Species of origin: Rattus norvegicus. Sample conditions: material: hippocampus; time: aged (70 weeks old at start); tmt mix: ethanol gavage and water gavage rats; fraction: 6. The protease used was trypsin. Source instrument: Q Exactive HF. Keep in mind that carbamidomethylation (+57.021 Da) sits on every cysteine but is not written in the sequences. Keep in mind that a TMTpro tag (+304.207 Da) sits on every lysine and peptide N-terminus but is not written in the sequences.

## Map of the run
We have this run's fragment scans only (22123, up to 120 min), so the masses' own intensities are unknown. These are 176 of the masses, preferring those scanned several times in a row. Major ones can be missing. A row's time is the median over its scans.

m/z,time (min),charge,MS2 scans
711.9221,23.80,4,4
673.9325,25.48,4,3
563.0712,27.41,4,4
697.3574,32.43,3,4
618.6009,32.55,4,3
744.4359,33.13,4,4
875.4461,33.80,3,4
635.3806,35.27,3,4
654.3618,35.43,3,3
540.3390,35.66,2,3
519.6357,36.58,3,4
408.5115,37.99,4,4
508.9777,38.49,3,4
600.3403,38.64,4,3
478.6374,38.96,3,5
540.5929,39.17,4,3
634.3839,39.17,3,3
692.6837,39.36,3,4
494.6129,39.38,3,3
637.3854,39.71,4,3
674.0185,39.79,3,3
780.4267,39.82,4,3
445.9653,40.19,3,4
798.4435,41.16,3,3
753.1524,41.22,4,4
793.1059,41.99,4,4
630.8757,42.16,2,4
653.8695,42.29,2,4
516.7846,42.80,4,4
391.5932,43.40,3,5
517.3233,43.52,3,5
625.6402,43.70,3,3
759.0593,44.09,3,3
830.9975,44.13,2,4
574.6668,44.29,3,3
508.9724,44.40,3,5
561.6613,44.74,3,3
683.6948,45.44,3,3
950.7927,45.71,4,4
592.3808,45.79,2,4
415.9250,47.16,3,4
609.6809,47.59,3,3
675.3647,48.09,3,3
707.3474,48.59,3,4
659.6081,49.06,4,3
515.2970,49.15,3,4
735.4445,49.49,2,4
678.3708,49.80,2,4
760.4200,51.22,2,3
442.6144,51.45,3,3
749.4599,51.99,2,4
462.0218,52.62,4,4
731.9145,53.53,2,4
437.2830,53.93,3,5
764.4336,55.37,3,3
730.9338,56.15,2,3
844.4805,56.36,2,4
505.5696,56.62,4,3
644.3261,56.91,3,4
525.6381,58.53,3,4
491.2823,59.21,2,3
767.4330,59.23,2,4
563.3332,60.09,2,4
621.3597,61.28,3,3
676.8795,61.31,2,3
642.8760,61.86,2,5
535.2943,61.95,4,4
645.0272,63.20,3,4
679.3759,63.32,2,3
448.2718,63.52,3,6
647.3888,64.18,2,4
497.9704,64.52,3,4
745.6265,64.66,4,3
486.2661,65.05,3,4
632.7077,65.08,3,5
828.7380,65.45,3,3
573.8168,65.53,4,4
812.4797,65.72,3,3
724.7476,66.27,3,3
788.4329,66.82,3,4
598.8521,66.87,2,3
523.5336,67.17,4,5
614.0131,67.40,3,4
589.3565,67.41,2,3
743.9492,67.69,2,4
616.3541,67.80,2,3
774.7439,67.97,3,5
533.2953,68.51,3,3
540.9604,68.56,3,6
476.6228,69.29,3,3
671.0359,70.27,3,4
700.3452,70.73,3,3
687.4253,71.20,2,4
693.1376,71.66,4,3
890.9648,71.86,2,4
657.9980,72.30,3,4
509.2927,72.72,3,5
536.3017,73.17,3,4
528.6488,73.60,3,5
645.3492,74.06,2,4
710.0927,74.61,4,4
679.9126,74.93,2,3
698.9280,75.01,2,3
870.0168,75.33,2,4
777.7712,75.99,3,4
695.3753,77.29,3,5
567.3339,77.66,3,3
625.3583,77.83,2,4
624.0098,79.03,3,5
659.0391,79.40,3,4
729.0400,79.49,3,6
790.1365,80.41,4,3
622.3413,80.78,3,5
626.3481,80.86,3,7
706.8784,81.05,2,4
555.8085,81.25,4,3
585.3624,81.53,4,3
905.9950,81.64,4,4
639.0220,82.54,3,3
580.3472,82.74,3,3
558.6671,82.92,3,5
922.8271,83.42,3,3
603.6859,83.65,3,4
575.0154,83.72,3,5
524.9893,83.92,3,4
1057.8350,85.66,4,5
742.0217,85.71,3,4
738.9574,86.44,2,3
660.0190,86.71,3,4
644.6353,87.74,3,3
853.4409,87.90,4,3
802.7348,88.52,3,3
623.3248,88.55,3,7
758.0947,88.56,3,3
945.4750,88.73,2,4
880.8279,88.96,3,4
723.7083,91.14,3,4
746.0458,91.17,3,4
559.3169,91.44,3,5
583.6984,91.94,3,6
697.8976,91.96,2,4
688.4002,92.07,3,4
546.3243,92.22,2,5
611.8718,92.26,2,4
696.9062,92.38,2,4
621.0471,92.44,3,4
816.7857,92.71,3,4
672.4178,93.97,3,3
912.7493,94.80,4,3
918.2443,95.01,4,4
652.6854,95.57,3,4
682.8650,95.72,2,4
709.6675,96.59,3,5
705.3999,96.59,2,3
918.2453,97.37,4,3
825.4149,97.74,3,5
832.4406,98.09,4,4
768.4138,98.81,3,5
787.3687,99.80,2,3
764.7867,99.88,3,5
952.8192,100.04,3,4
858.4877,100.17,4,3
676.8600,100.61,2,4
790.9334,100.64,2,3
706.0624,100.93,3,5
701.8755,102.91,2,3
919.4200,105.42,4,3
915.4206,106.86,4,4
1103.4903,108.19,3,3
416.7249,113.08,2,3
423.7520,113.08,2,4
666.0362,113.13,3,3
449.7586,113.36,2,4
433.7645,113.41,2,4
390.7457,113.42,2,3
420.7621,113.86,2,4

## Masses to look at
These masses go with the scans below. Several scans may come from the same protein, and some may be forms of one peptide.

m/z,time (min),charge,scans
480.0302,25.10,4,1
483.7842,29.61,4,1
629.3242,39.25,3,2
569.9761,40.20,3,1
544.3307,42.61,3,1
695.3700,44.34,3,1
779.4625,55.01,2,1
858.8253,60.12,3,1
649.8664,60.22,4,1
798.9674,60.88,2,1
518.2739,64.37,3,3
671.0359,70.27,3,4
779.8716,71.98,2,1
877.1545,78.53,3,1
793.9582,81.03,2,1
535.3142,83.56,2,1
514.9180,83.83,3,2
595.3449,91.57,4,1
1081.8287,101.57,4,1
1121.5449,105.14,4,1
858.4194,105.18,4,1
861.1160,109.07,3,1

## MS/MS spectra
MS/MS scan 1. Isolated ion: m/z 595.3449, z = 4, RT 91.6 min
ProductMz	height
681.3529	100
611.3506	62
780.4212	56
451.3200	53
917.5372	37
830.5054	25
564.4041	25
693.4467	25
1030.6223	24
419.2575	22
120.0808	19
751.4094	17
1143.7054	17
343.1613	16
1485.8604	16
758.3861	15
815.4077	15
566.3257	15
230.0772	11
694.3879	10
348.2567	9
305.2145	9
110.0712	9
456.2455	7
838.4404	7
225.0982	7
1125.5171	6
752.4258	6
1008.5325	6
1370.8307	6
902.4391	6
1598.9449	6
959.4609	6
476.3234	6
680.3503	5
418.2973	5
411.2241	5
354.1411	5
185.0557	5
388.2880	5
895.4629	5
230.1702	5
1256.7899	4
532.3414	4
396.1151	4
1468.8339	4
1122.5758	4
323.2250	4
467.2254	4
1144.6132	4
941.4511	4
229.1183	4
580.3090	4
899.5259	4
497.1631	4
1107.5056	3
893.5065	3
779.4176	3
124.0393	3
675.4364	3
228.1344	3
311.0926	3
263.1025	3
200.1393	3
Peak annotations: 451.3200 y(1)+; 564.4041 y(2)+; 693.4467 y(3)+; 830.5054 y(4)+; 917.5372 y(5)+; 1030.6223 y(6)+; 1143.7054 y(7)+; 1256.7899 y(8)+; 1370.8307 y(9)+; 1485.8604 y(10)+; 1598.9449 y(11)+; 419.2575 b(1)+; 566.3257 b(2)+; 681.3529 b(3)+; 780.4212 b(4)+; 893.5065 b(5)+; 1008.5325 b(6)+; 1122.5758 b(7)+; 675.4364 y(3)-H2O+; 899.5259 y(5)-H2O+; 1468.8339 y(10)-NH3+; 752.4258 a(4)+; 200.1393 internal NL-CO; 225.0982 internal SH; 228.1344 internal NL; 229.1183 internal ID; 230.0772 internal DN; 263.1025 internal FD; 343.1613 internal IDN; 354.1411 internal SHE; 456.2455 internal IDNL; 467.2254 internal ISHE; 110.0712 immonium H; 120.0808 immonium F; 305.2145 cleaved tag
Assignment: NFDVIDNLIISHELK
Confidence: firm, 99%
Close rivals: none
From: Plexin C1 (Plxnc1, A0A8I5ZKT8)

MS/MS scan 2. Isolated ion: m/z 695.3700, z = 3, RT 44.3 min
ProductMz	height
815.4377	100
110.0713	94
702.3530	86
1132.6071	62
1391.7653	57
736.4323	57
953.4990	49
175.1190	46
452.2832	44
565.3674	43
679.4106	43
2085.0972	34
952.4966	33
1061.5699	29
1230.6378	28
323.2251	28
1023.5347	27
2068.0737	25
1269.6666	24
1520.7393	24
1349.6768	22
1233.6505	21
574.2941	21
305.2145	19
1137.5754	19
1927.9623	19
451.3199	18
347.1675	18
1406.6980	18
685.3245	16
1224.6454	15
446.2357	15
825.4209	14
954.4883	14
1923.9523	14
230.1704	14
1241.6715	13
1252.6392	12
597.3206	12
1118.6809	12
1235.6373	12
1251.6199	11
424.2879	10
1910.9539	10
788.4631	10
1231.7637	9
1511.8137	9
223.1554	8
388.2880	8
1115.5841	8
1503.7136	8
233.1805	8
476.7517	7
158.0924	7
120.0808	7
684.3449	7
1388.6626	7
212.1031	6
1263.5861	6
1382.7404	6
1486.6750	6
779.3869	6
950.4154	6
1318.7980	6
Peak annotations: 175.1190 y(1)+; 347.1675 y(3)+; 446.2357 y(4)+; 574.2941 y(5)+; 702.3530 y(6)+; 815.4377 y(7)+; 952.4966 y(8)+; 476.7517 y(8)++; 1023.5347 y(9)+; 1137.5754 y(10)+; 1251.6199 y(11)+; 452.2832 b(1)+; 565.3674 b(2)+; 679.4106 b(3)+; 736.4323 b(4)+; 1061.5699 b(7)+; 1132.6071 b(8)+; 1269.6666 b(9)+; 1382.7404 b(10)+; 158.0924 y(1)-NH3+; 684.3449 y(6)-H2O+; 685.3245 y(6)-NH3+; 1388.6626 y(13)-NH3+; 1115.5841 b(8)-NH3+; 1252.6392 b(9)-NH3+; 424.2879 a(1)+; 1241.6715 a(9)+; 212.1031 internal PN; 110.0713 immonium H; 120.0808 immonium F; 305.2145 cleaved tag
Assignment: FINGPNNAHIQQVGDR
Confidence: firm, 99%
Close rivals: none
From: Clathrin heavy chain 1 (Cltc, P11442)

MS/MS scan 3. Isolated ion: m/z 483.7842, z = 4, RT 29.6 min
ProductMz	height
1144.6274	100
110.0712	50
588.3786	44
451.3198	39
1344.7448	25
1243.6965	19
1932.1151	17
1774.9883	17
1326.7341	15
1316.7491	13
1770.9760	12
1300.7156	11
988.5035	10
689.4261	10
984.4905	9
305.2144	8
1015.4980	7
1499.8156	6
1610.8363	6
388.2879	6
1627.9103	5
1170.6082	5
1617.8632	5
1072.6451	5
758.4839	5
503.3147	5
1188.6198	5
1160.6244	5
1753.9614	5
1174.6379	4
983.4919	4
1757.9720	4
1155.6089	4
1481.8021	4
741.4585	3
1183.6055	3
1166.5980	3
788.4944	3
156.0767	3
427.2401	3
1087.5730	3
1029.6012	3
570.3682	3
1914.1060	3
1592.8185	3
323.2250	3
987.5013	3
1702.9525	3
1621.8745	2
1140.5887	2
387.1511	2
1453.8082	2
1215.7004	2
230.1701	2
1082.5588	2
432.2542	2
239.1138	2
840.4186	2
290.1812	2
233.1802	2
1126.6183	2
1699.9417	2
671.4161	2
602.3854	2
Peak annotations: 451.3198 y(1)+; 588.3786 y(2)+; 689.4261 y(3)+; 788.4944 y(4)+; 1174.6379 y(8)+; 503.3147 b(2)+; 602.3854 b(3)+; 758.4839 b(4)+; 1029.6012 b(7)+; 1144.6274 b(8)+; 1243.6965 b(9)+; 1344.7448 b(10)+; 1481.8021 b(11)+; 570.3682 y(2)-H2O+; 671.4161 y(3)-H2O+; 741.4585 b(4)-NH3+; 1126.6183 b(8)-H2O+; 1326.7341 b(10)-H2O+; 1215.7004 a(9)+; 1316.7491 a(10)+; 1453.8082 a(11)+; 1932.1151 parent+; 239.1138 internal TH; 387.1511 internal PSSD; 110.0712 immonium H; 305.2144 cleaved tag
Assignment: PTVRPSSDVTHK
Confidence: firm, 99%
Close rivals: none
From: NADH dehydrogenase [ubiquinone] iron-sulfur protein 3, mitochondrial (Ndufs3, D3ZG43)

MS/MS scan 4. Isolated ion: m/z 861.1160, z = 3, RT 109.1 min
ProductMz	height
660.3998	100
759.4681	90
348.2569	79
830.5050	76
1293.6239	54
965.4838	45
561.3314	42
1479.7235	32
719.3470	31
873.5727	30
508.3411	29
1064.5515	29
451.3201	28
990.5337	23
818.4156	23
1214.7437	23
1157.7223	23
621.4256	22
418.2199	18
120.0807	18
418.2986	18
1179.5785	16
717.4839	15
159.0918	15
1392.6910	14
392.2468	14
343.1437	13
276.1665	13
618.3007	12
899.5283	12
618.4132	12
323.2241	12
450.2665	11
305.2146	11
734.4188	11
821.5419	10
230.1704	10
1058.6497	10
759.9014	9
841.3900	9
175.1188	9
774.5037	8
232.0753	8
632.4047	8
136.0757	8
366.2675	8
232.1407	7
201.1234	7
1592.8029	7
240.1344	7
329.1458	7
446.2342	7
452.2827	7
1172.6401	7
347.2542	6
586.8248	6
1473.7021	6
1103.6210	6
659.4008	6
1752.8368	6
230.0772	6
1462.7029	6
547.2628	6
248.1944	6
Peak annotations: no ion series assigned
Assignment: unassigned

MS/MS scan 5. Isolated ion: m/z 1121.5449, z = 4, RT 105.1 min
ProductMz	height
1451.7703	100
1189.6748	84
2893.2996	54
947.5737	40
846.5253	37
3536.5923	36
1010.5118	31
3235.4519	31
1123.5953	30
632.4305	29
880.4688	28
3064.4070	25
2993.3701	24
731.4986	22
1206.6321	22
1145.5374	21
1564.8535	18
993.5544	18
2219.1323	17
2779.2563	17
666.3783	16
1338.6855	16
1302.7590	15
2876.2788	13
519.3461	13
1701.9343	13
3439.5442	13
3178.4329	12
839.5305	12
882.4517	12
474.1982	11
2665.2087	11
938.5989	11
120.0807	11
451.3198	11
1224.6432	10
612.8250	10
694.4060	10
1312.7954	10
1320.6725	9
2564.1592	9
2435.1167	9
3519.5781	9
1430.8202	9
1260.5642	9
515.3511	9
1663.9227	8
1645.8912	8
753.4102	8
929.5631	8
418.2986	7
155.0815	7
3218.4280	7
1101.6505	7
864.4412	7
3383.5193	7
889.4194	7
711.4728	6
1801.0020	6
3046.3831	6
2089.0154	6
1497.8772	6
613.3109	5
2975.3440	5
Peak annotations: 613.3109 y(4)+; 889.4194 y(6)+; 1145.5374 y(8)+; 1260.5642 y(9)+; 2089.0154 y(16)+; 2435.1167 y(18)+; 2564.1592 y(19)+; 2665.2087 y(20)+; 2779.2563 y(21)+; 2893.2996 y(22)+; 3178.4329 y(25)+; 3235.4519 y(26)+; 3439.5442 y(28)+; 3536.5923 y(29)+; 418.2986 b(1)+; 519.3461 b(2)+; 632.4305 b(3)+; 731.4986 b(4)+; 846.5253 b(5)+; 947.5737 b(6)+; 1101.6505 b(8)+; 2876.2788 y(22)-NH3+; 2975.3440 y(23)-NH3+; 3046.3831 y(24)-NH3+; 3218.4280 y(26)-NH3+; 3519.5781 y(29)-NH3+; 929.5631 b(6)-H2O+; 155.0815 internal PG; 474.1982 internal PGFGD; 120.0807 immonium F
Assignment: LTIVDTPGFGDAVNNTECWRPVAEYIDQQFEQYFR
Confidence: firm, 99%
Close rivals: none
From: Septin-4 (Septin4, A0A096MJN4)

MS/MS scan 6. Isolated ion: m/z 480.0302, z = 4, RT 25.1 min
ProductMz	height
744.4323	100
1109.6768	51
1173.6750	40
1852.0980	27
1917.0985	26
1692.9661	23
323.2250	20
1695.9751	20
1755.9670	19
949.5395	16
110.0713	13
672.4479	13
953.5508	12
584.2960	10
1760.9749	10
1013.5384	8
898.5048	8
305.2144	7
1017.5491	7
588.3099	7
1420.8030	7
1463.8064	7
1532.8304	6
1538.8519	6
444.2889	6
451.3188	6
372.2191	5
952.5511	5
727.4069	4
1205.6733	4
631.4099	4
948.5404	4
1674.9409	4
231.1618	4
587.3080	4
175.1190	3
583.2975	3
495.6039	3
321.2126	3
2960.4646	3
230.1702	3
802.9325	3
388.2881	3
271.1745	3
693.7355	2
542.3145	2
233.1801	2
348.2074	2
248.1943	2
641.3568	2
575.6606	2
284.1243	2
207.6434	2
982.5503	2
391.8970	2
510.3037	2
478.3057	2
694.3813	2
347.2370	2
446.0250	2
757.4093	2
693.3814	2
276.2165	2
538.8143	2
Peak annotations: 451.3188 y(1)+; 348.2074 y(3)++; 510.3037 y(6)++; 538.8143 y(7)++; 1173.6750 y(8)+; 391.8970 y(8)+++; 231.1618 b(1)++; 744.4323 b(4)+; 898.5048 b(6)+; 631.4099 y(3)-CH4SO+; 478.3057 y(6)-CH4SO++; 1109.6768 y(8)-CH4SO+; 271.1745 b(2)-NH3++; 727.4069 b(4)-NH3+; 1205.6733 b(9)-NH3+; 1917.0985 parent+; 284.1243 internal PAD; 305.2144 cleaved tag
Assignment: RPADPGPARPM(ox)K
Confidence: firm, 99%
Close rivals: none
From: Prolyl 3-hydroxylase OGFOD1 (Ogfod1, A0ABK0M6J4)

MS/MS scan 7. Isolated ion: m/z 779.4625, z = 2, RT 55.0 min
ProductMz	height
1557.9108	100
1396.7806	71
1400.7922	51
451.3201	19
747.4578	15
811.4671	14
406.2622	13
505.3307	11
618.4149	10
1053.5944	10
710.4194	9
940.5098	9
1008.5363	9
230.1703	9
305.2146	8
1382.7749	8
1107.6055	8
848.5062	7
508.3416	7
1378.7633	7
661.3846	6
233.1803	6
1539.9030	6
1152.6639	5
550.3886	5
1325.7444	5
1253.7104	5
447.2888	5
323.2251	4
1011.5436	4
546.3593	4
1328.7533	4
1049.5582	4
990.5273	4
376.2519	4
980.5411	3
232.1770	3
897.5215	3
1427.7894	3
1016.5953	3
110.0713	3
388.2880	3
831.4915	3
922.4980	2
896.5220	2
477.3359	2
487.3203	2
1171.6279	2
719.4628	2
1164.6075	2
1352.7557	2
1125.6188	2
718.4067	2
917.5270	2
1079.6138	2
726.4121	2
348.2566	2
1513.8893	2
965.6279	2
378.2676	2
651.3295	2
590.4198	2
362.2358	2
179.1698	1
Peak annotations: 451.3201 y(1)+; 550.3886 y(2)+; 710.4194 y(3)+; 811.4671 y(4)+; 940.5098 y(5)+; 1053.5944 y(6)+; 1152.6639 y(7)+; 406.2622 b(1)+; 505.3307 b(2)+; 618.4149 b(3)+; 747.4578 b(4)+; 848.5062 b(5)+; 1008.5363 b(6)+; 1107.6055 b(7)+; 922.4980 y(5)-H2O+; 487.3203 b(2)-H2O+; 990.5273 b(6)-H2O+; 378.2676 a(1)+; 477.3359 a(2)+; 590.4198 a(3)+; 719.4628 a(4)+; 980.5411 a(6)+; 1079.6138 a(7)+; 1557.9108 parent+; 305.2146 cleaved tag
Assignment: TVLETCVK
Confidence: firm, 99%
Close rivals: none
From: Target of myb1 like 2 membrane trafficking protein (Tom1l2, A0A8I5ZP70)

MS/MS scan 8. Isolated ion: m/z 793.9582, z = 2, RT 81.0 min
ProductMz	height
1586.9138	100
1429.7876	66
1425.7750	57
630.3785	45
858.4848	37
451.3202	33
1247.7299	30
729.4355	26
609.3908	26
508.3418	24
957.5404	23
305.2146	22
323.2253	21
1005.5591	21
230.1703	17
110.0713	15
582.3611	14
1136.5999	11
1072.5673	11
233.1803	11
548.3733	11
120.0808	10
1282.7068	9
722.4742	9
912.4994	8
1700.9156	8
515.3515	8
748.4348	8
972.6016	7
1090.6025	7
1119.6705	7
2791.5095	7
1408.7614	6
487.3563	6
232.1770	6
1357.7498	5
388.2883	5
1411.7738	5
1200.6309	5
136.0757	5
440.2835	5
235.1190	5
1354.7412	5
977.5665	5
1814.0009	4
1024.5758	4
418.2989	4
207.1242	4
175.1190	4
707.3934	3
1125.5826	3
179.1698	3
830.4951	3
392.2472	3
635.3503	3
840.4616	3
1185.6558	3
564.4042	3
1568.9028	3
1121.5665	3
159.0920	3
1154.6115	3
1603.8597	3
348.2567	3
Peak annotations: 451.3202 y(1)+; 582.3611 y(2)+; 957.5404 y(5)+; 1072.5673 y(6)+; 1185.6558 y(7)+; 515.3515 b(2)+; 630.3785 b(3)+; 858.4848 b(5)+; 1005.5591 b(6)+; 1136.5999 b(7)+; 840.4616 y(4)-H2O+; 487.3563 a(2)+; 830.4951 a(5)+; 977.5665 a(6)+; 1586.9138 parent+; 120.0808 immonium F; 305.2146 cleaved tag
Assignment: PLDVEFMK
Confidence: firm, 99%
Close rivals: none
From: Septin-4 (Septin4, A0A096MJN4)

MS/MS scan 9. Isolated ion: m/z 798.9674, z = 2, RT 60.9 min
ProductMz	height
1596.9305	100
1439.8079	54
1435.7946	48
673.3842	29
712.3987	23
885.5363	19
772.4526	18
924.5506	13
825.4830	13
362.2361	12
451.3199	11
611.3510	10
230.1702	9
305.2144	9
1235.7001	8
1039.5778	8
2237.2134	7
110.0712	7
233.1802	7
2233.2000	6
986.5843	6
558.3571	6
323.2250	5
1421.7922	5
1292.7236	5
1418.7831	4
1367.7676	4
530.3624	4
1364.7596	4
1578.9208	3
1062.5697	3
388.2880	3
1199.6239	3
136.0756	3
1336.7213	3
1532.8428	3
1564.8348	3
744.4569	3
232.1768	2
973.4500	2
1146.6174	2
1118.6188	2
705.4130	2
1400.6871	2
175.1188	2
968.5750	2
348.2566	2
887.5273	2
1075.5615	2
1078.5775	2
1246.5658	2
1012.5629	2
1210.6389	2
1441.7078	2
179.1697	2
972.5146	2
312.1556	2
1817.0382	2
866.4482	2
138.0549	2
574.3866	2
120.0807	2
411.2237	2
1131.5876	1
Peak annotations: 451.3199 y(1)+; 611.3510 y(2)+; 712.3987 y(3)+; 825.4830 y(4)+; 924.5506 y(5)+; 1039.5778 y(6)+; 1235.7001 y(8)+; 362.2361 b(1)+; 558.3571 b(3)+; 673.3842 b(4)+; 772.4526 b(5)+; 885.5363 b(6)+; 986.5843 b(7)+; 1146.6174 b(8)+; 968.5750 b(7)-H2O+; 530.3624 a(3)+; 744.4569 a(5)+; 1118.6188 a(8)+; 1596.9305 parent+; 312.1556 internal PVD; 411.2237 internal PVDV; 305.2144 cleaved tag
Assignment: GPVDVITCK
Confidence: firm, 99%
Close rivals: none
From: Plexin C1 (Plxnc1, A0A8I5ZKT8)

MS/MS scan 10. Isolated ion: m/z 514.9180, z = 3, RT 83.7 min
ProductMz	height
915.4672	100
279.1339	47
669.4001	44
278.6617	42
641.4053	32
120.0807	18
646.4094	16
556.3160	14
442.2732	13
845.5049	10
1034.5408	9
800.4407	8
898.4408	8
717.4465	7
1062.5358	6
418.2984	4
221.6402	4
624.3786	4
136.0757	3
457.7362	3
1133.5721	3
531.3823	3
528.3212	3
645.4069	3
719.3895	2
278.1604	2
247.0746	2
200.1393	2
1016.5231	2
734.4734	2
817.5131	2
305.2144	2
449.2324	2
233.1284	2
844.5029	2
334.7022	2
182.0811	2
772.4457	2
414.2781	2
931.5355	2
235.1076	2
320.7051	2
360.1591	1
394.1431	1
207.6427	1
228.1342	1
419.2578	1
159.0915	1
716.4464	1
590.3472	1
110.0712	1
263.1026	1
Peak annotations: 182.0811 y(1)+; 279.1339 y(2)+; 442.2732 b(1)+; 221.6402 b(1)++; 556.3160 b(2)+; 278.6617 b(2)++; 669.4001 b(3)+; 800.4407 b(4)+; 915.4672 b(5)+; 1062.5358 b(6)+; 1133.5721 b(7)+; 898.4408 b(5)-NH3+; 449.2324 b(5)-H2O++; 414.2781 a(1)+; 528.3212 a(2)+; 641.4053 a(3)+; 772.4457 a(4)+; 1034.5408 a(6)+; 200.1393 internal NI-CO; 228.1342 internal NI; 235.1076 internal DF-CO; 247.0746 internal MD; 263.1026 internal DF; 360.1591 internal IMD; 394.1431 internal MDF; 110.0712 immonium H; 120.0807 immonium F; 136.0757 immonium Y; 305.2144 cleaved tag
Assignment: HNIMDFAMPY
Confidence: firm, 99%
Close rivals: none
From: Clathrin heavy chain 1 (Cltc, P11442)

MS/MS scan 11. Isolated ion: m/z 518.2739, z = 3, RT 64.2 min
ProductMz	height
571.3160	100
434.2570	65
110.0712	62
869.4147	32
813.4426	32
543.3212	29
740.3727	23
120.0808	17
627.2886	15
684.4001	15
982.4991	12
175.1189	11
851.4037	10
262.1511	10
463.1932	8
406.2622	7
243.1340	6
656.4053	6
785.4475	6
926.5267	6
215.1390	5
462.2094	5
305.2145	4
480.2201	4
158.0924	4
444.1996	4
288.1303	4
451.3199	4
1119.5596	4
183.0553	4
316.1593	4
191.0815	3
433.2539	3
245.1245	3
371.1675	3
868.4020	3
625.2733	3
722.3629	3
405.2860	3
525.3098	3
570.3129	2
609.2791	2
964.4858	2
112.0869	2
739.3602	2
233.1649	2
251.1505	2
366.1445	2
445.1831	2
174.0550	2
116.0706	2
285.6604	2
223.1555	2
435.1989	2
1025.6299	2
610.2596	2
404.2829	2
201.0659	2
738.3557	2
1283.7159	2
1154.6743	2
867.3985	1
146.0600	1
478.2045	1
Peak annotations: 175.1189 y(1)+; 262.1511 y(2)+; 480.2201 y(3)+; 627.2886 y(4)+; 740.3727 y(5)+; 869.4147 y(6)+; 982.4991 y(7)+; 1119.5596 y(8)+; 434.2570 b(1)+; 571.3160 b(2)+; 684.4001 b(3)+; 813.4426 b(4)+; 926.5267 b(5)+; 158.0924 y(1)-NH3+; 245.1245 y(2)-NH3+; 462.2094 y(3)-H2O+; 463.1932 y(3)-NH3+; 609.2791 y(4)-H2O+; 610.2596 y(4)-NH3+; 722.3629 y(5)-H2O+; 851.4037 y(6)-H2O+; 964.4858 y(7)-H2O+; 406.2622 a(1)+; 543.3212 a(2)+; 656.4053 a(3)+; 785.4475 a(4)+; 215.1390 internal LE-CO; 223.1555 internal HL-CO; 243.1340 internal LE; 251.1505 internal HL; 366.1445 internal FW(diox); 110.0712 immonium H; 112.0869 immonium R-NH3; 120.0808 immonium F; 305.2145 cleaved tag
Assignment: EHLELFW(diox)SR
Confidence: good, 90%
Close rivals: none
From: Clathrin heavy chain 1 (Cltc, P11442)

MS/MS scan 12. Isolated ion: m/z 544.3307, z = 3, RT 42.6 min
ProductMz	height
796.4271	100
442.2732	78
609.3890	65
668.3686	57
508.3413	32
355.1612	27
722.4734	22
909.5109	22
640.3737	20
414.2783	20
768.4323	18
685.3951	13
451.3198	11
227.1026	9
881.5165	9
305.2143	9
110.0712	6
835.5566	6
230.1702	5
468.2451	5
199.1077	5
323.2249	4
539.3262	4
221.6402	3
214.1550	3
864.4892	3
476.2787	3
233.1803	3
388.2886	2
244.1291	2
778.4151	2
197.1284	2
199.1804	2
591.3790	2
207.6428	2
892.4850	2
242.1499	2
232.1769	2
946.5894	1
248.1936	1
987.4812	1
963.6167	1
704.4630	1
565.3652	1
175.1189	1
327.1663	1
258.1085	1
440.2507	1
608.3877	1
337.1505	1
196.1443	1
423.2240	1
Peak annotations: 451.3198 y(1)+; 609.3890 y(3)+; 722.4734 y(4)+; 835.5566 y(5)+; 442.2732 b(1)+; 221.6402 b(1)++; 539.3262 b(2)+; 796.4271 b(4)+; 909.5109 b(5)+; 591.3790 y(3)-H2O+; 704.4630 y(4)-H2O+; 946.5894 y(6)-H2O+; 778.4151 b(4)-H2O+; 892.4850 b(5)-NH3+; 414.2783 a(1)+; 768.4323 a(4)+; 881.5165 a(5)+; 258.1085 internal QE; 337.1505 internal PQE-H2O; 355.1612 internal PQE; 468.2451 internal PQEL; 110.0712 immonium H; 305.2143 cleaved tag
Assignment: HPQELLASK
Confidence: good, 95%
Close rivals: none
From: Carboxylic ester hydrolase (Ces2j, D3ZP14)

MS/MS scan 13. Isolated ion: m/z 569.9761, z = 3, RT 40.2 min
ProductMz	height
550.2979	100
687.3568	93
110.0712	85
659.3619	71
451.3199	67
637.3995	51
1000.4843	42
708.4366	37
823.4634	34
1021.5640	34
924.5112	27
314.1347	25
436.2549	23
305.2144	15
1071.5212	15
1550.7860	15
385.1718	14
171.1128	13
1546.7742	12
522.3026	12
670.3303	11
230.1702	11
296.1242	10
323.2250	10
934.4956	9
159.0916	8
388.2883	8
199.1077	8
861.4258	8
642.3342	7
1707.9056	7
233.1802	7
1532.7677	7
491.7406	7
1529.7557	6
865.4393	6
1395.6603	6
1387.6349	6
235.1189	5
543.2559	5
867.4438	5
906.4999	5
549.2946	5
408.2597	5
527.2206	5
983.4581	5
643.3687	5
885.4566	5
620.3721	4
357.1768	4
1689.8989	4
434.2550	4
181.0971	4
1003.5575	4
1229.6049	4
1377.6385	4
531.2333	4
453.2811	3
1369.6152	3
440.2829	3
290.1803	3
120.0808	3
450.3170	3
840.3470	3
Peak annotations: 451.3199 y(1)+; 637.3995 y(2)+; 708.4366 y(3)+; 823.4634 y(4)+; 924.5112 y(5)+; 1021.5640 y(6)+; 436.2549 b(1)+; 550.2979 b(2)+; 687.3568 b(3)+; 885.4566 b(5)+; 1000.4843 b(6)+; 1071.5212 b(7)+; 620.3721 y(2)-NH3+; 906.4999 y(5)-H2O+; 1003.5575 y(6)-H2O+; 670.3303 b(3)-NH3+; 867.4438 b(5)-H2O+; 983.4581 b(6)-NH3+; 491.7406 b(6)-H2O++; 408.2597 a(1)+; 522.3026 a(2)+; 659.3619 a(3)+; 1707.9056 parent+; 171.1128 internal PT-CO; 181.0971 internal PT-H2O; 199.1077 internal PT; 235.1189 internal HP; 296.1242 internal PTD-H2O; 314.1347 internal PTD; 385.1718 internal PTDA; 110.0712 immonium H; 159.0916 immonium W; 305.2144 cleaved tag
Assignment: MNHPTDAWK
Confidence: firm, 99%
Close rivals: none
From: Clathrin heavy chain 1 (Cltc, P11442)

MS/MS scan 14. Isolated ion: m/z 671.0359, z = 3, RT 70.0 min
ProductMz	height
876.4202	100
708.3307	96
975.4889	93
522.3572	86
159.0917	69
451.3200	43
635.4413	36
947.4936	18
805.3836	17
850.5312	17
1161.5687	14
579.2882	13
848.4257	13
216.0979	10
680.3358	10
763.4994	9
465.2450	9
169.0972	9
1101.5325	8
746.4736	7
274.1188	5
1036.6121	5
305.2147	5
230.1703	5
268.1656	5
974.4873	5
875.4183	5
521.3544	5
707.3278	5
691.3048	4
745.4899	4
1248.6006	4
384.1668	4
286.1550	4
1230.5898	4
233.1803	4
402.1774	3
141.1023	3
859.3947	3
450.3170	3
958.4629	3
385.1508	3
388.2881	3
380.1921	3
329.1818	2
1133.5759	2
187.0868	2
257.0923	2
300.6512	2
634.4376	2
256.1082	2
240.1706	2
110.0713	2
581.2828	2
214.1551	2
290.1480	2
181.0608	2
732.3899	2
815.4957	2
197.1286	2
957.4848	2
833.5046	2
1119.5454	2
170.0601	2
Peak annotations: 451.3200 y(1)+; 522.3572 y(2)+; 635.4413 y(3)+; 763.4994 y(4)+; 850.5312 y(5)+; 1036.6121 y(6)+; 465.2450 b(1)+; 579.2882 b(2)+; 708.3307 b(3)+; 805.3836 b(4)+; 876.4202 b(5)+; 975.4889 b(6)+; 1161.5687 b(7)+; 1248.6006 b(8)+; 745.4899 y(4)-H2O+; 746.4736 y(4)-NH3+; 833.5046 y(5)-NH3+; 691.3048 b(3)-NH3+; 859.3947 b(5)-NH3+; 957.4848 b(6)-H2O+; 958.4629 b(6)-NH3+; 1230.5898 b(8)-H2O+; 680.3358 a(3)+; 848.4257 a(5)+; 947.4936 a(6)+; 1133.5759 a(7)+; 141.1023 internal PA-CO; 169.0972 internal PA; 216.0979 internal SQ; 256.1082 internal WS-H2O; 268.1656 internal PAV; 274.1188 internal WS; 286.1550 internal VW; 329.1818 internal SQL; 384.1668 internal WSQ-H2O; 402.1774 internal WSQ; 159.0917 immonium W; 305.2147 cleaved tag
Assignment: CNEPAVWSQLAK
Confidence: firm, 99%
Close rivals: none
From: Clathrin heavy chain 1 (Cltc, P11442)

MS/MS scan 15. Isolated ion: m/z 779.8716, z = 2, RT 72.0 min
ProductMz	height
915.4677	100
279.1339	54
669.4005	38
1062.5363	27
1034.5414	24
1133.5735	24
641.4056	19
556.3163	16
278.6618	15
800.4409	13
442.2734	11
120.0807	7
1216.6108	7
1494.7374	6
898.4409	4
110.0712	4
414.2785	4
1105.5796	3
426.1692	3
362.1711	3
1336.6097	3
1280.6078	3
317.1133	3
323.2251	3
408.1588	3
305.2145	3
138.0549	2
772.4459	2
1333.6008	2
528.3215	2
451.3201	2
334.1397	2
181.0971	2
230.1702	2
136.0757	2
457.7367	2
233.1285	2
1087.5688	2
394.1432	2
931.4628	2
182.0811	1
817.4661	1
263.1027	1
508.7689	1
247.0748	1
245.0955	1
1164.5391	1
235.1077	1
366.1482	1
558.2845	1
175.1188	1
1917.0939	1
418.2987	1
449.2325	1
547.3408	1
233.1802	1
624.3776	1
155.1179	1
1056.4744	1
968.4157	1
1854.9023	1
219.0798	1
Relative to scan 10, this peptide measures about 16.00 Da heavier. Recurring here: that scan's b(2)+, b(3)+, b(4)+, b(5)+, b(6)+, b(7)+, y(1)+ and y(2)+.
Peak annotations: 182.0811 y(1)+; 279.1339 y(2)+; 426.1692 y(3)+; 442.2734 b(1)+; 556.3163 b(2)+; 669.4005 b(3)+; 800.4409 b(4)+; 915.4677 b(5)+; 1062.5363 b(6)+; 1133.5735 b(7)+; 1280.6078 b(8)+; 362.1711 y(3)-CH4SO+; 408.1588 y(3)-H2O+; 898.4409 b(5)-NH3+; 449.2325 b(5)-H2O++; 558.2845 b(7)-H2O++; 1216.6108 b(8)-CH4SO+; 414.2785 a(1)+; 528.3215 a(2)+; 641.4056 a(3)+; 772.4459 a(4)+; 1034.5414 a(6)+; 1105.5796 a(7)+; 219.0798 internal AM(ox); 235.1077 internal DF-CO; 245.0955 internal M(ox)P; 247.0748 internal MD; 263.1027 internal DF; 334.1397 internal DFA; 366.1482 internal FAM(ox); 394.1432 internal MDF; 110.0712 immonium H; 120.0807 immonium F; 136.0757 immonium Y; 305.2145 cleaved tag
Assignment: HNIMDFAM(ox)PY
Confidence: firm, 99%
Close rivals: none
From: Clathrin heavy chain 1 (Cltc, P11442)

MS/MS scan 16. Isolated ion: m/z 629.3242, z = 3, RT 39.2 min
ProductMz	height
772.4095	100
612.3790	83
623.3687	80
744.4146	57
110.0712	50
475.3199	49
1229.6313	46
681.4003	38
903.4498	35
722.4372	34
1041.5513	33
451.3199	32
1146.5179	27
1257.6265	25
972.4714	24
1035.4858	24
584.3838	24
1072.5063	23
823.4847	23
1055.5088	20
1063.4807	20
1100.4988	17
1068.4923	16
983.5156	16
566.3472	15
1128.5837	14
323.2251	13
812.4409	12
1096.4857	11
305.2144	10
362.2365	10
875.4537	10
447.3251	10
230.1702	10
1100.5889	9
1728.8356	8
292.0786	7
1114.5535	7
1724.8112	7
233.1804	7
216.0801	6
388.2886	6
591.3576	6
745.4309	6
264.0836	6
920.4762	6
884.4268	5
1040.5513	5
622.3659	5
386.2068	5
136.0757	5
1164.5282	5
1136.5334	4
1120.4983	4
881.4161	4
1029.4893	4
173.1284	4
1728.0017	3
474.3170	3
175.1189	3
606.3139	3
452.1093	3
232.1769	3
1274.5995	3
Peak annotations: 451.3199 y(1)+; 566.3472 y(2)+; 623.3687 y(3)+; 722.4372 y(4)+; 823.4847 y(5)+; 983.5156 y(6)+; 1114.5535 y(7)+; 362.2365 b(1)+; 475.3199 b(2)+; 612.3790 b(3)+; 772.4095 b(4)+; 903.4498 b(5)+; 1063.4807 b(6)+; 1164.5282 b(7)+; 1146.5179 b(7)-H2O+; 447.3251 a(2)+; 584.3838 a(3)+; 744.4146 a(4)+; 875.4537 a(5)+; 1035.4858 a(6)+; 1136.5334 a(7)+; 264.0836 internal CM-CO; 292.0786 internal CM; 452.1093 internal CMC; 110.0712 immonium H; 305.2144 cleaved tag
Assignment: GLHCMCTVGDK
Confidence: firm, 99%
Close rivals: none
From: Kelch-like 9 (Drosophila) (Klhl9, B5DEL5)

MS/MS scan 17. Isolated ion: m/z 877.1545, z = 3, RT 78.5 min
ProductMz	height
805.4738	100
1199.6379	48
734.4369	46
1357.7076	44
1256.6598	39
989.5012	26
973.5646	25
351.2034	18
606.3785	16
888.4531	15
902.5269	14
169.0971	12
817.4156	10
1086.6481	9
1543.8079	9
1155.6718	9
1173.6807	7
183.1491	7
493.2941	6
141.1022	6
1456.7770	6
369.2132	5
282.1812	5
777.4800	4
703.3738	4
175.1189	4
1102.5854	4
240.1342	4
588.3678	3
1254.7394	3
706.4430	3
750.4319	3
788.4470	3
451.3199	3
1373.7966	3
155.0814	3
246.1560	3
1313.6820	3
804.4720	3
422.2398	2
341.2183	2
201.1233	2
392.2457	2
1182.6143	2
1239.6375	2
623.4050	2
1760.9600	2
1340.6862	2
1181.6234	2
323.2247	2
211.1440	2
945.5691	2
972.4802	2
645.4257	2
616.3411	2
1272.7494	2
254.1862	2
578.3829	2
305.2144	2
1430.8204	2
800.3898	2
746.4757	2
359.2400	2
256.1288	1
Peak annotations: 175.1189 y(1)+; 246.1560 y(2)+; 359.2400 y(3)+; 616.3411 y(5)+; 703.3738 y(6)+; 817.4156 y(7)+; 888.4531 y(8)+; 989.5012 y(9)+; 1102.5854 y(10)+; 1199.6379 y(11)+; 1256.6598 y(12)+; 1357.7076 y(13)+; 1456.7770 y(14)+; 1543.8079 y(15)+; 392.2457 b(1)+; 493.2941 b(2)+; 606.3785 b(3)+; 734.4369 b(4)+; 805.4738 b(5)+; 902.5269 b(6)+; 973.5646 b(7)+; 1086.6481 b(8)+; 1173.6807 b(9)+; 1272.7494 b(10)+; 1373.7966 b(11)+; 1430.8204 b(12)+; 800.3898 y(7)-NH3+; 972.4802 y(9)-NH3+; 1181.6234 y(11)-H2O+; 1182.6143 y(11)-NH3+; 1239.6375 y(12)-NH3+; 1340.6862 y(13)-NH3+; 588.3678 b(3)-H2O+; 788.4470 b(5)-NH3+; 1155.6718 b(9)-H2O+; 1254.7394 b(10)-H2O+; 578.3829 a(3)+; 706.4430 a(4)+; 777.4800 a(5)+; 945.5691 a(7)+; 141.1022 internal AP-CO; 155.0814 internal GP; 169.0971 internal AP; 183.1491 internal PI-CO; 201.1233 internal LS; 211.1440 internal PI; 240.1342 internal APA; 256.1288 internal TGP; 282.1812 internal PAL; 369.2132 internal PALS; 305.2144 cleaved tag
Assignment: STLQAPALSVTGPITANSEQIAR
Confidence: firm, 99%
Close rivals: none
From: Target of myb1 like 2 membrane trafficking protein (Tom1l2, A0A8I5ZP70)

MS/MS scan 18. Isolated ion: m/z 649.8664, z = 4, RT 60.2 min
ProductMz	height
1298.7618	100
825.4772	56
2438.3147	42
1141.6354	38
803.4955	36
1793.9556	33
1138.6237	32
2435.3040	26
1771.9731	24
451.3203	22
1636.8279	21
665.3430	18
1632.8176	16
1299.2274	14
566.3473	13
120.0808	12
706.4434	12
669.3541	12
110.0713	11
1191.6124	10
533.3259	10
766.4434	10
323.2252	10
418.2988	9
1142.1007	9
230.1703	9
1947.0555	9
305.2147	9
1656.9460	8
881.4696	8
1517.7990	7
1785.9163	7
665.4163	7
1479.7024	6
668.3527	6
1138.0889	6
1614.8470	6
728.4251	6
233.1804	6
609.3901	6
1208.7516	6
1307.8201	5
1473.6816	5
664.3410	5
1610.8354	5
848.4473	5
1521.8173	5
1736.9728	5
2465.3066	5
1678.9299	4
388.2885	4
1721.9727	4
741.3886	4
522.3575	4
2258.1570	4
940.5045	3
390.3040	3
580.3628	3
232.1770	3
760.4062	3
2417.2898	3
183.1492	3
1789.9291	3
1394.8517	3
Peak annotations: 451.3203 y(1)+; 522.3575 y(2)+; 609.3901 y(3)+; 706.4434 y(4)+; 803.4955 y(5)+; 940.5045 y(6)+; 418.2988 b(1)+; 1208.7516 b(6)+; 1307.8201 b(7)+; 1394.8517 b(8)+; 1656.9460 b(10)+; 1793.9556 b(11)+; 390.3040 a(1)+; 120.0808 immonium F; 305.2147 cleaved tag
Assignment: LKGEATVSFDDPPSAK, carrying a sodium ion in place of a proton (+21.982 Da) at an undetermined site
Confidence: good, 90%
Close rivals: none
From: RNA-binding protein FUS (Fus, F7FDP3)

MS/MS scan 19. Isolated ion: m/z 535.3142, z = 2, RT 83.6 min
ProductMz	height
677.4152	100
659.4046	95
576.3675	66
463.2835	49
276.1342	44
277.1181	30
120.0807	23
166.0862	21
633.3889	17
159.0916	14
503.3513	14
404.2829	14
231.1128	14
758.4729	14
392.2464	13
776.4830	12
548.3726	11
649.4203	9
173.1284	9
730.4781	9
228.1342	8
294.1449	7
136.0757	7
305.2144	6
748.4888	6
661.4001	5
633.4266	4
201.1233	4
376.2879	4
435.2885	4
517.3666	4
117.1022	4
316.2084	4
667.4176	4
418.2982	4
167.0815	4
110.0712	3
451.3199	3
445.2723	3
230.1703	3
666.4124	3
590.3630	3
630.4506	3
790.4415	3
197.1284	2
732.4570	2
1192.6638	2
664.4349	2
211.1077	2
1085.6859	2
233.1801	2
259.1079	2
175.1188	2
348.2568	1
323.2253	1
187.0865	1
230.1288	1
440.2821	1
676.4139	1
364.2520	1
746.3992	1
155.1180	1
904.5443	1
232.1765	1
Peak annotations: 166.0862 y(1)+; 294.1449 y(2)+; 392.2464 b(1)+; 463.2835 b(2)+; 576.3675 b(3)+; 677.4152 b(4)+; 776.4830 b(5)+; 904.5443 b(6)+; 276.1342 y(2)-H2O+; 277.1181 y(2)-NH3+; 445.2723 b(2)-H2O+; 659.4046 b(4)-H2O+; 758.4729 b(5)-H2O+; 364.2520 a(1)+; 435.2885 a(2)+; 548.3726 a(3)+; 649.4203 a(4)+; 748.4888 a(5)+; 173.1284 internal TV-CO; 201.1233 internal TV; 228.1342 internal VQ; 120.0807 immonium F; 305.2144 cleaved tag
Assignment: SALTVQF
Confidence: firm, 99%
Close rivals: none
From: Ras-related protein Rap-1A (Rap1a, P62836) (or a close relative)

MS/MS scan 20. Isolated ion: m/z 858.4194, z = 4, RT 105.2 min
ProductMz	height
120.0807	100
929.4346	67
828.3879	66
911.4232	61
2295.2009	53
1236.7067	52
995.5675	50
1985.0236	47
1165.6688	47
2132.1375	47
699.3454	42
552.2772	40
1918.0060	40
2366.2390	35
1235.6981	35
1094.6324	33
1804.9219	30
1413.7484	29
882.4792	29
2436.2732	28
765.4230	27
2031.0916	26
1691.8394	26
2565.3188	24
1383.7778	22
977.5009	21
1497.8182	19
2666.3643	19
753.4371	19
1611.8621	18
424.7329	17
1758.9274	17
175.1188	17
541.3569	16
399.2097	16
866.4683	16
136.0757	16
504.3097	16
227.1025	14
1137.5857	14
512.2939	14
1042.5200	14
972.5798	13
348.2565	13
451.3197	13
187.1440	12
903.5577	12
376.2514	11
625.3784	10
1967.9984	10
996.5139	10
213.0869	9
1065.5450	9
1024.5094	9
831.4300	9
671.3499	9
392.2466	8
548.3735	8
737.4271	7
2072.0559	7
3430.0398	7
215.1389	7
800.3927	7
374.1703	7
Peak annotations: 175.1188 y(1)+; 399.2097 y(3)+; 512.2939 y(4)+; 625.3784 y(5)+; 753.4371 y(6)+; 882.4792 y(7)+; 995.5675 y(8)+; 1094.6324 y(9)+; 1165.6688 y(10)+; 1236.7067 y(11)+; 1383.7778 y(12)+; 1497.8182 y(13)+; 1611.8621 y(14)+; 1758.9274 y(15)+; 1985.0236 y(17)+; 2072.0559 y(18)+; 392.2466 b(1)+; 552.2772 b(2)+; 699.3454 b(3)+; 828.3879 b(4)+; 929.4346 b(5)+; 1042.5200 b(6)+; 1967.9984 y(17)-NH3+; 911.4232 b(5)-H2O+; 1024.5094 b(6)-H2O+; 671.3499 a(3)+; 800.3927 a(4)+; 187.1440 internal TI-CO; 215.1389 internal TI; 227.1025 internal PE; 374.1703 internal PEF; 120.0807 immonium F
Assignment: SCFETIDDSSPEFNNFAAVLEQILSHR
Confidence: firm, 99%
Close rivals: none
From: RUN domain-containing protein 3B (Rundc3b, Q3B7K9)

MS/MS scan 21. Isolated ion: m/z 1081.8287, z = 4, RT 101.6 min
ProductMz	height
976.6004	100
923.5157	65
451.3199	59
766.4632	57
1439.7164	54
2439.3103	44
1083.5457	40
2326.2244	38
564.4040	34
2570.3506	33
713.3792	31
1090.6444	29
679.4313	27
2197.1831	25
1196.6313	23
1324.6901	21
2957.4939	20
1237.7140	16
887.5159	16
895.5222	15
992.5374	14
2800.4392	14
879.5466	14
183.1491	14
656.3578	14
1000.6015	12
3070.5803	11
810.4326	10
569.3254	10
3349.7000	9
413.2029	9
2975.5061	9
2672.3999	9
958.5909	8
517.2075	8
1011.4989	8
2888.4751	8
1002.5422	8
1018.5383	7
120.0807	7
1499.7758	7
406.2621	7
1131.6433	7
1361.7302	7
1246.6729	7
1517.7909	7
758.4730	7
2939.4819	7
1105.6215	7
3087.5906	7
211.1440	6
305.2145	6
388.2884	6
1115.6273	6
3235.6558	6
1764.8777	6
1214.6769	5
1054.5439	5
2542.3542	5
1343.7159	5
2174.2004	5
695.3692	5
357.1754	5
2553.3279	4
Peak annotations: 451.3199 y(1)+; 564.4040 y(2)+; 679.4313 y(3)+; 766.4632 y(4)+; 879.5466 y(5)+; 976.6004 y(6)+; 1090.6444 y(7)+; 1237.7140 y(8)+; 406.2621 b(1)+; 569.3254 b(2)+; 656.3578 b(3)+; 713.3792 b(4)+; 810.4326 b(5)+; 923.5157 b(6)+; 1083.5457 b(7)+; 1196.6313 b(8)+; 1324.6901 b(9)+; 1439.7164 b(10)+; 1764.8777 b(13)+; 2197.1831 b(14)+; 2326.2244 b(15)+; 2439.3103 b(16)+; 2570.3506 b(17)+; 2800.4392 b(19)+; 3087.5906 b(22)+; 958.5909 y(6)-H2O+; 695.3692 b(4)-H2O+; 2553.3279 b(17)-NH3+; 2957.4939 b(21)-NH3+; 3070.5803 b(22)-NH3+; 895.5222 a(6)+; 2542.3542 a(17)+; 183.1491 internal PI-CO; 211.1440 internal PI; 357.1754 internal LQD; 413.2029 internal PLSD; 517.2075 internal CLQD; 758.4730 internal PLDK; 887.5159 internal PLDKE; 1000.6015 internal PLDKEL; 120.0807 immonium F; 305.2145 cleaved tag
Assignment: TYSGPICLQDPLDKELMTESSLFNPLSDIK
Confidence: firm, 99%
Close rivals: none
From: Netrin receptor UNC5D (Unc5d, F1LW30)

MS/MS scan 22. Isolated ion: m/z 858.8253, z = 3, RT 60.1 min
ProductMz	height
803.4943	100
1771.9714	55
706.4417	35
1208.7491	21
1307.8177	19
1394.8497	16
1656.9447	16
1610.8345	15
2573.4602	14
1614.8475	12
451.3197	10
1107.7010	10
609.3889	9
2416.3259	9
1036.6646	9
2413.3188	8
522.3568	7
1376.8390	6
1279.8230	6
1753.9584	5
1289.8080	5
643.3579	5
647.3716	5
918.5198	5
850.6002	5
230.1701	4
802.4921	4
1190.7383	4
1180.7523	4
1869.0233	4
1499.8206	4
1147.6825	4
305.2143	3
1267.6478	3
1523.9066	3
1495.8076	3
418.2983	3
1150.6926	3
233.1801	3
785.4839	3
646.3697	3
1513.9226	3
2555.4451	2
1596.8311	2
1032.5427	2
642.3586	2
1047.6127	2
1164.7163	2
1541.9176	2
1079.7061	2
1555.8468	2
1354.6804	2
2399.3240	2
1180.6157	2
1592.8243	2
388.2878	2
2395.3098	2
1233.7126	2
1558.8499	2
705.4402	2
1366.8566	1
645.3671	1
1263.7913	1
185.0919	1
Relative to scan 18, the neutral mass is about 21.98 Da lighter. Recurring here: scan 18's b(7)+, b(8)+, b(10)+, y(1)+, y(2)+, y(3)+, y(4)+ and y(5)+. Moved by the same mass: scan 18's b(11)+ to 1771.9714, y(6)+ to 918.5198.
Peak annotations: 451.3197 y(1)+; 522.3568 y(2)+; 609.3889 y(3)+; 706.4417 y(4)+; 803.4943 y(5)+; 918.5198 y(6)+; 1180.6157 y(8)+; 1267.6478 y(9)+; 418.2983 b(1)+; 850.6002 b(2)+; 1036.6646 b(4)+; 1107.7010 b(5)+; 1208.7491 b(6)+; 1307.8177 b(7)+; 1394.8497 b(8)+; 1541.9176 b(9)+; 1656.9447 b(10)+; 1771.9714 b(11)+; 1869.0233 b(12)+; 785.4839 y(5)-H2O+; 1190.7383 b(6)-H2O+; 1289.8080 b(7)-H2O+; 1376.8390 b(8)-H2O+; 1523.9066 b(9)-H2O+; 1753.9584 b(11)-H2O+; 1079.7061 a(5)+; 1180.7523 a(6)+; 1279.8230 a(7)+; 1366.8566 a(8)+; 1513.9226 a(9)+; 185.0919 internal PS; 305.2143 cleaved tag
Assignment: LKGEATVSFDDPPSAK
Confidence: firm, 99%
Close rivals: none
From: RNA-binding protein FUS (Fus, F7FDP3)

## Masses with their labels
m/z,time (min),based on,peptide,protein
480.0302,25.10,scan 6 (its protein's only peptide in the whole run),RPADPGPARPM(ox)K,Ogfod1 (rests on one peptide)
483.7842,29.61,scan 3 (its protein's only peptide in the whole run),PTVRPSSDVTHK,Ndufs3 (rests on one peptide)
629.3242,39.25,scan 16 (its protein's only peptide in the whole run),GLHCMCTVGDK,Klhl9 (rests on one peptide)
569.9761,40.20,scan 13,MNHPTDAWK,Cltc
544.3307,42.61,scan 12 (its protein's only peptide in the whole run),HPQELLASK,Ces2j (rests on one peptide)
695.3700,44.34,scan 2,FINGPNNAHIQQVGDR,Cltc
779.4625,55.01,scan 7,TVLETCVK,Tom1l2
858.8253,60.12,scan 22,LKGEATVSFDDPPSAK,Fus
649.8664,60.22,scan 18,"LKGEATVSFDDPPSAK plus a sodium ion in place of a proton (+21.982 Da), site not determined",Fus
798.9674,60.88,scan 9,GPVDVITCK,Plxnc1
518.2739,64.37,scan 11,EHLELFW(diox)SR,Cltc
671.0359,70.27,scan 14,CNEPAVWSQLAK,Cltc
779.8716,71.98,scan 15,HNIMDFAM(ox)PY,Cltc
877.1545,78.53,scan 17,STLQAPALSVTGPITANSEQIAR,Tom1l2
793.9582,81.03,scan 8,PLDVEFMK,Septin4
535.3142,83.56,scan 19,SALTVQF,Rap1a (or a close relative)
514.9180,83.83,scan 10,HNIMDFAMPY,Cltc
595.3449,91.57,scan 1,NFDVIDNLIISHELK,Plxnc1
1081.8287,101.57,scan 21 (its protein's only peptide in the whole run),TYSGPICLQDPLDKELMTESSLFNPLSDIK,Unc5d (rests on one peptide)
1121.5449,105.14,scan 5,LTIVDTPGFGDAVNNTECWRPVAEYIDQQFEQYFR,Septin4
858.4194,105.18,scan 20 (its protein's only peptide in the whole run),SCFETIDDSSPEFNNFAAVLEQILSHR,Rundc3b (rests on one peptide)
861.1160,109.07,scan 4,unknown,-

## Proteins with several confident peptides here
- Scans 1 and 9: 2 peptides of Plexin C1 (Plxnc1, A0A8I5ZKT8). These scans cover residues 965-979 and 1362-1370 of its 1759 residues.
- Scans 2, 10, 11, 13, 14 and 15: 5 peptides of Clathrin heavy chain 1 (Cltc, P11442). These scans cover residues 1102-1113, 1189-1204, 1334-1342, 1379-1387 and 1589-1598 of its 1675 residues.
- Scans 5 and 8: 2 peptides of Septin-4 (Septin4, A0A096MJN4). These scans cover residues 185-219 and 250-257 of its 459 residues.
- Scans 7 and 17: 2 peptides of Target of myb1 like 2 membrane trafficking protein (Tom1l2, A0A8I5ZP70). These scans cover residues 72-79 and 201-223 of its 528 residues.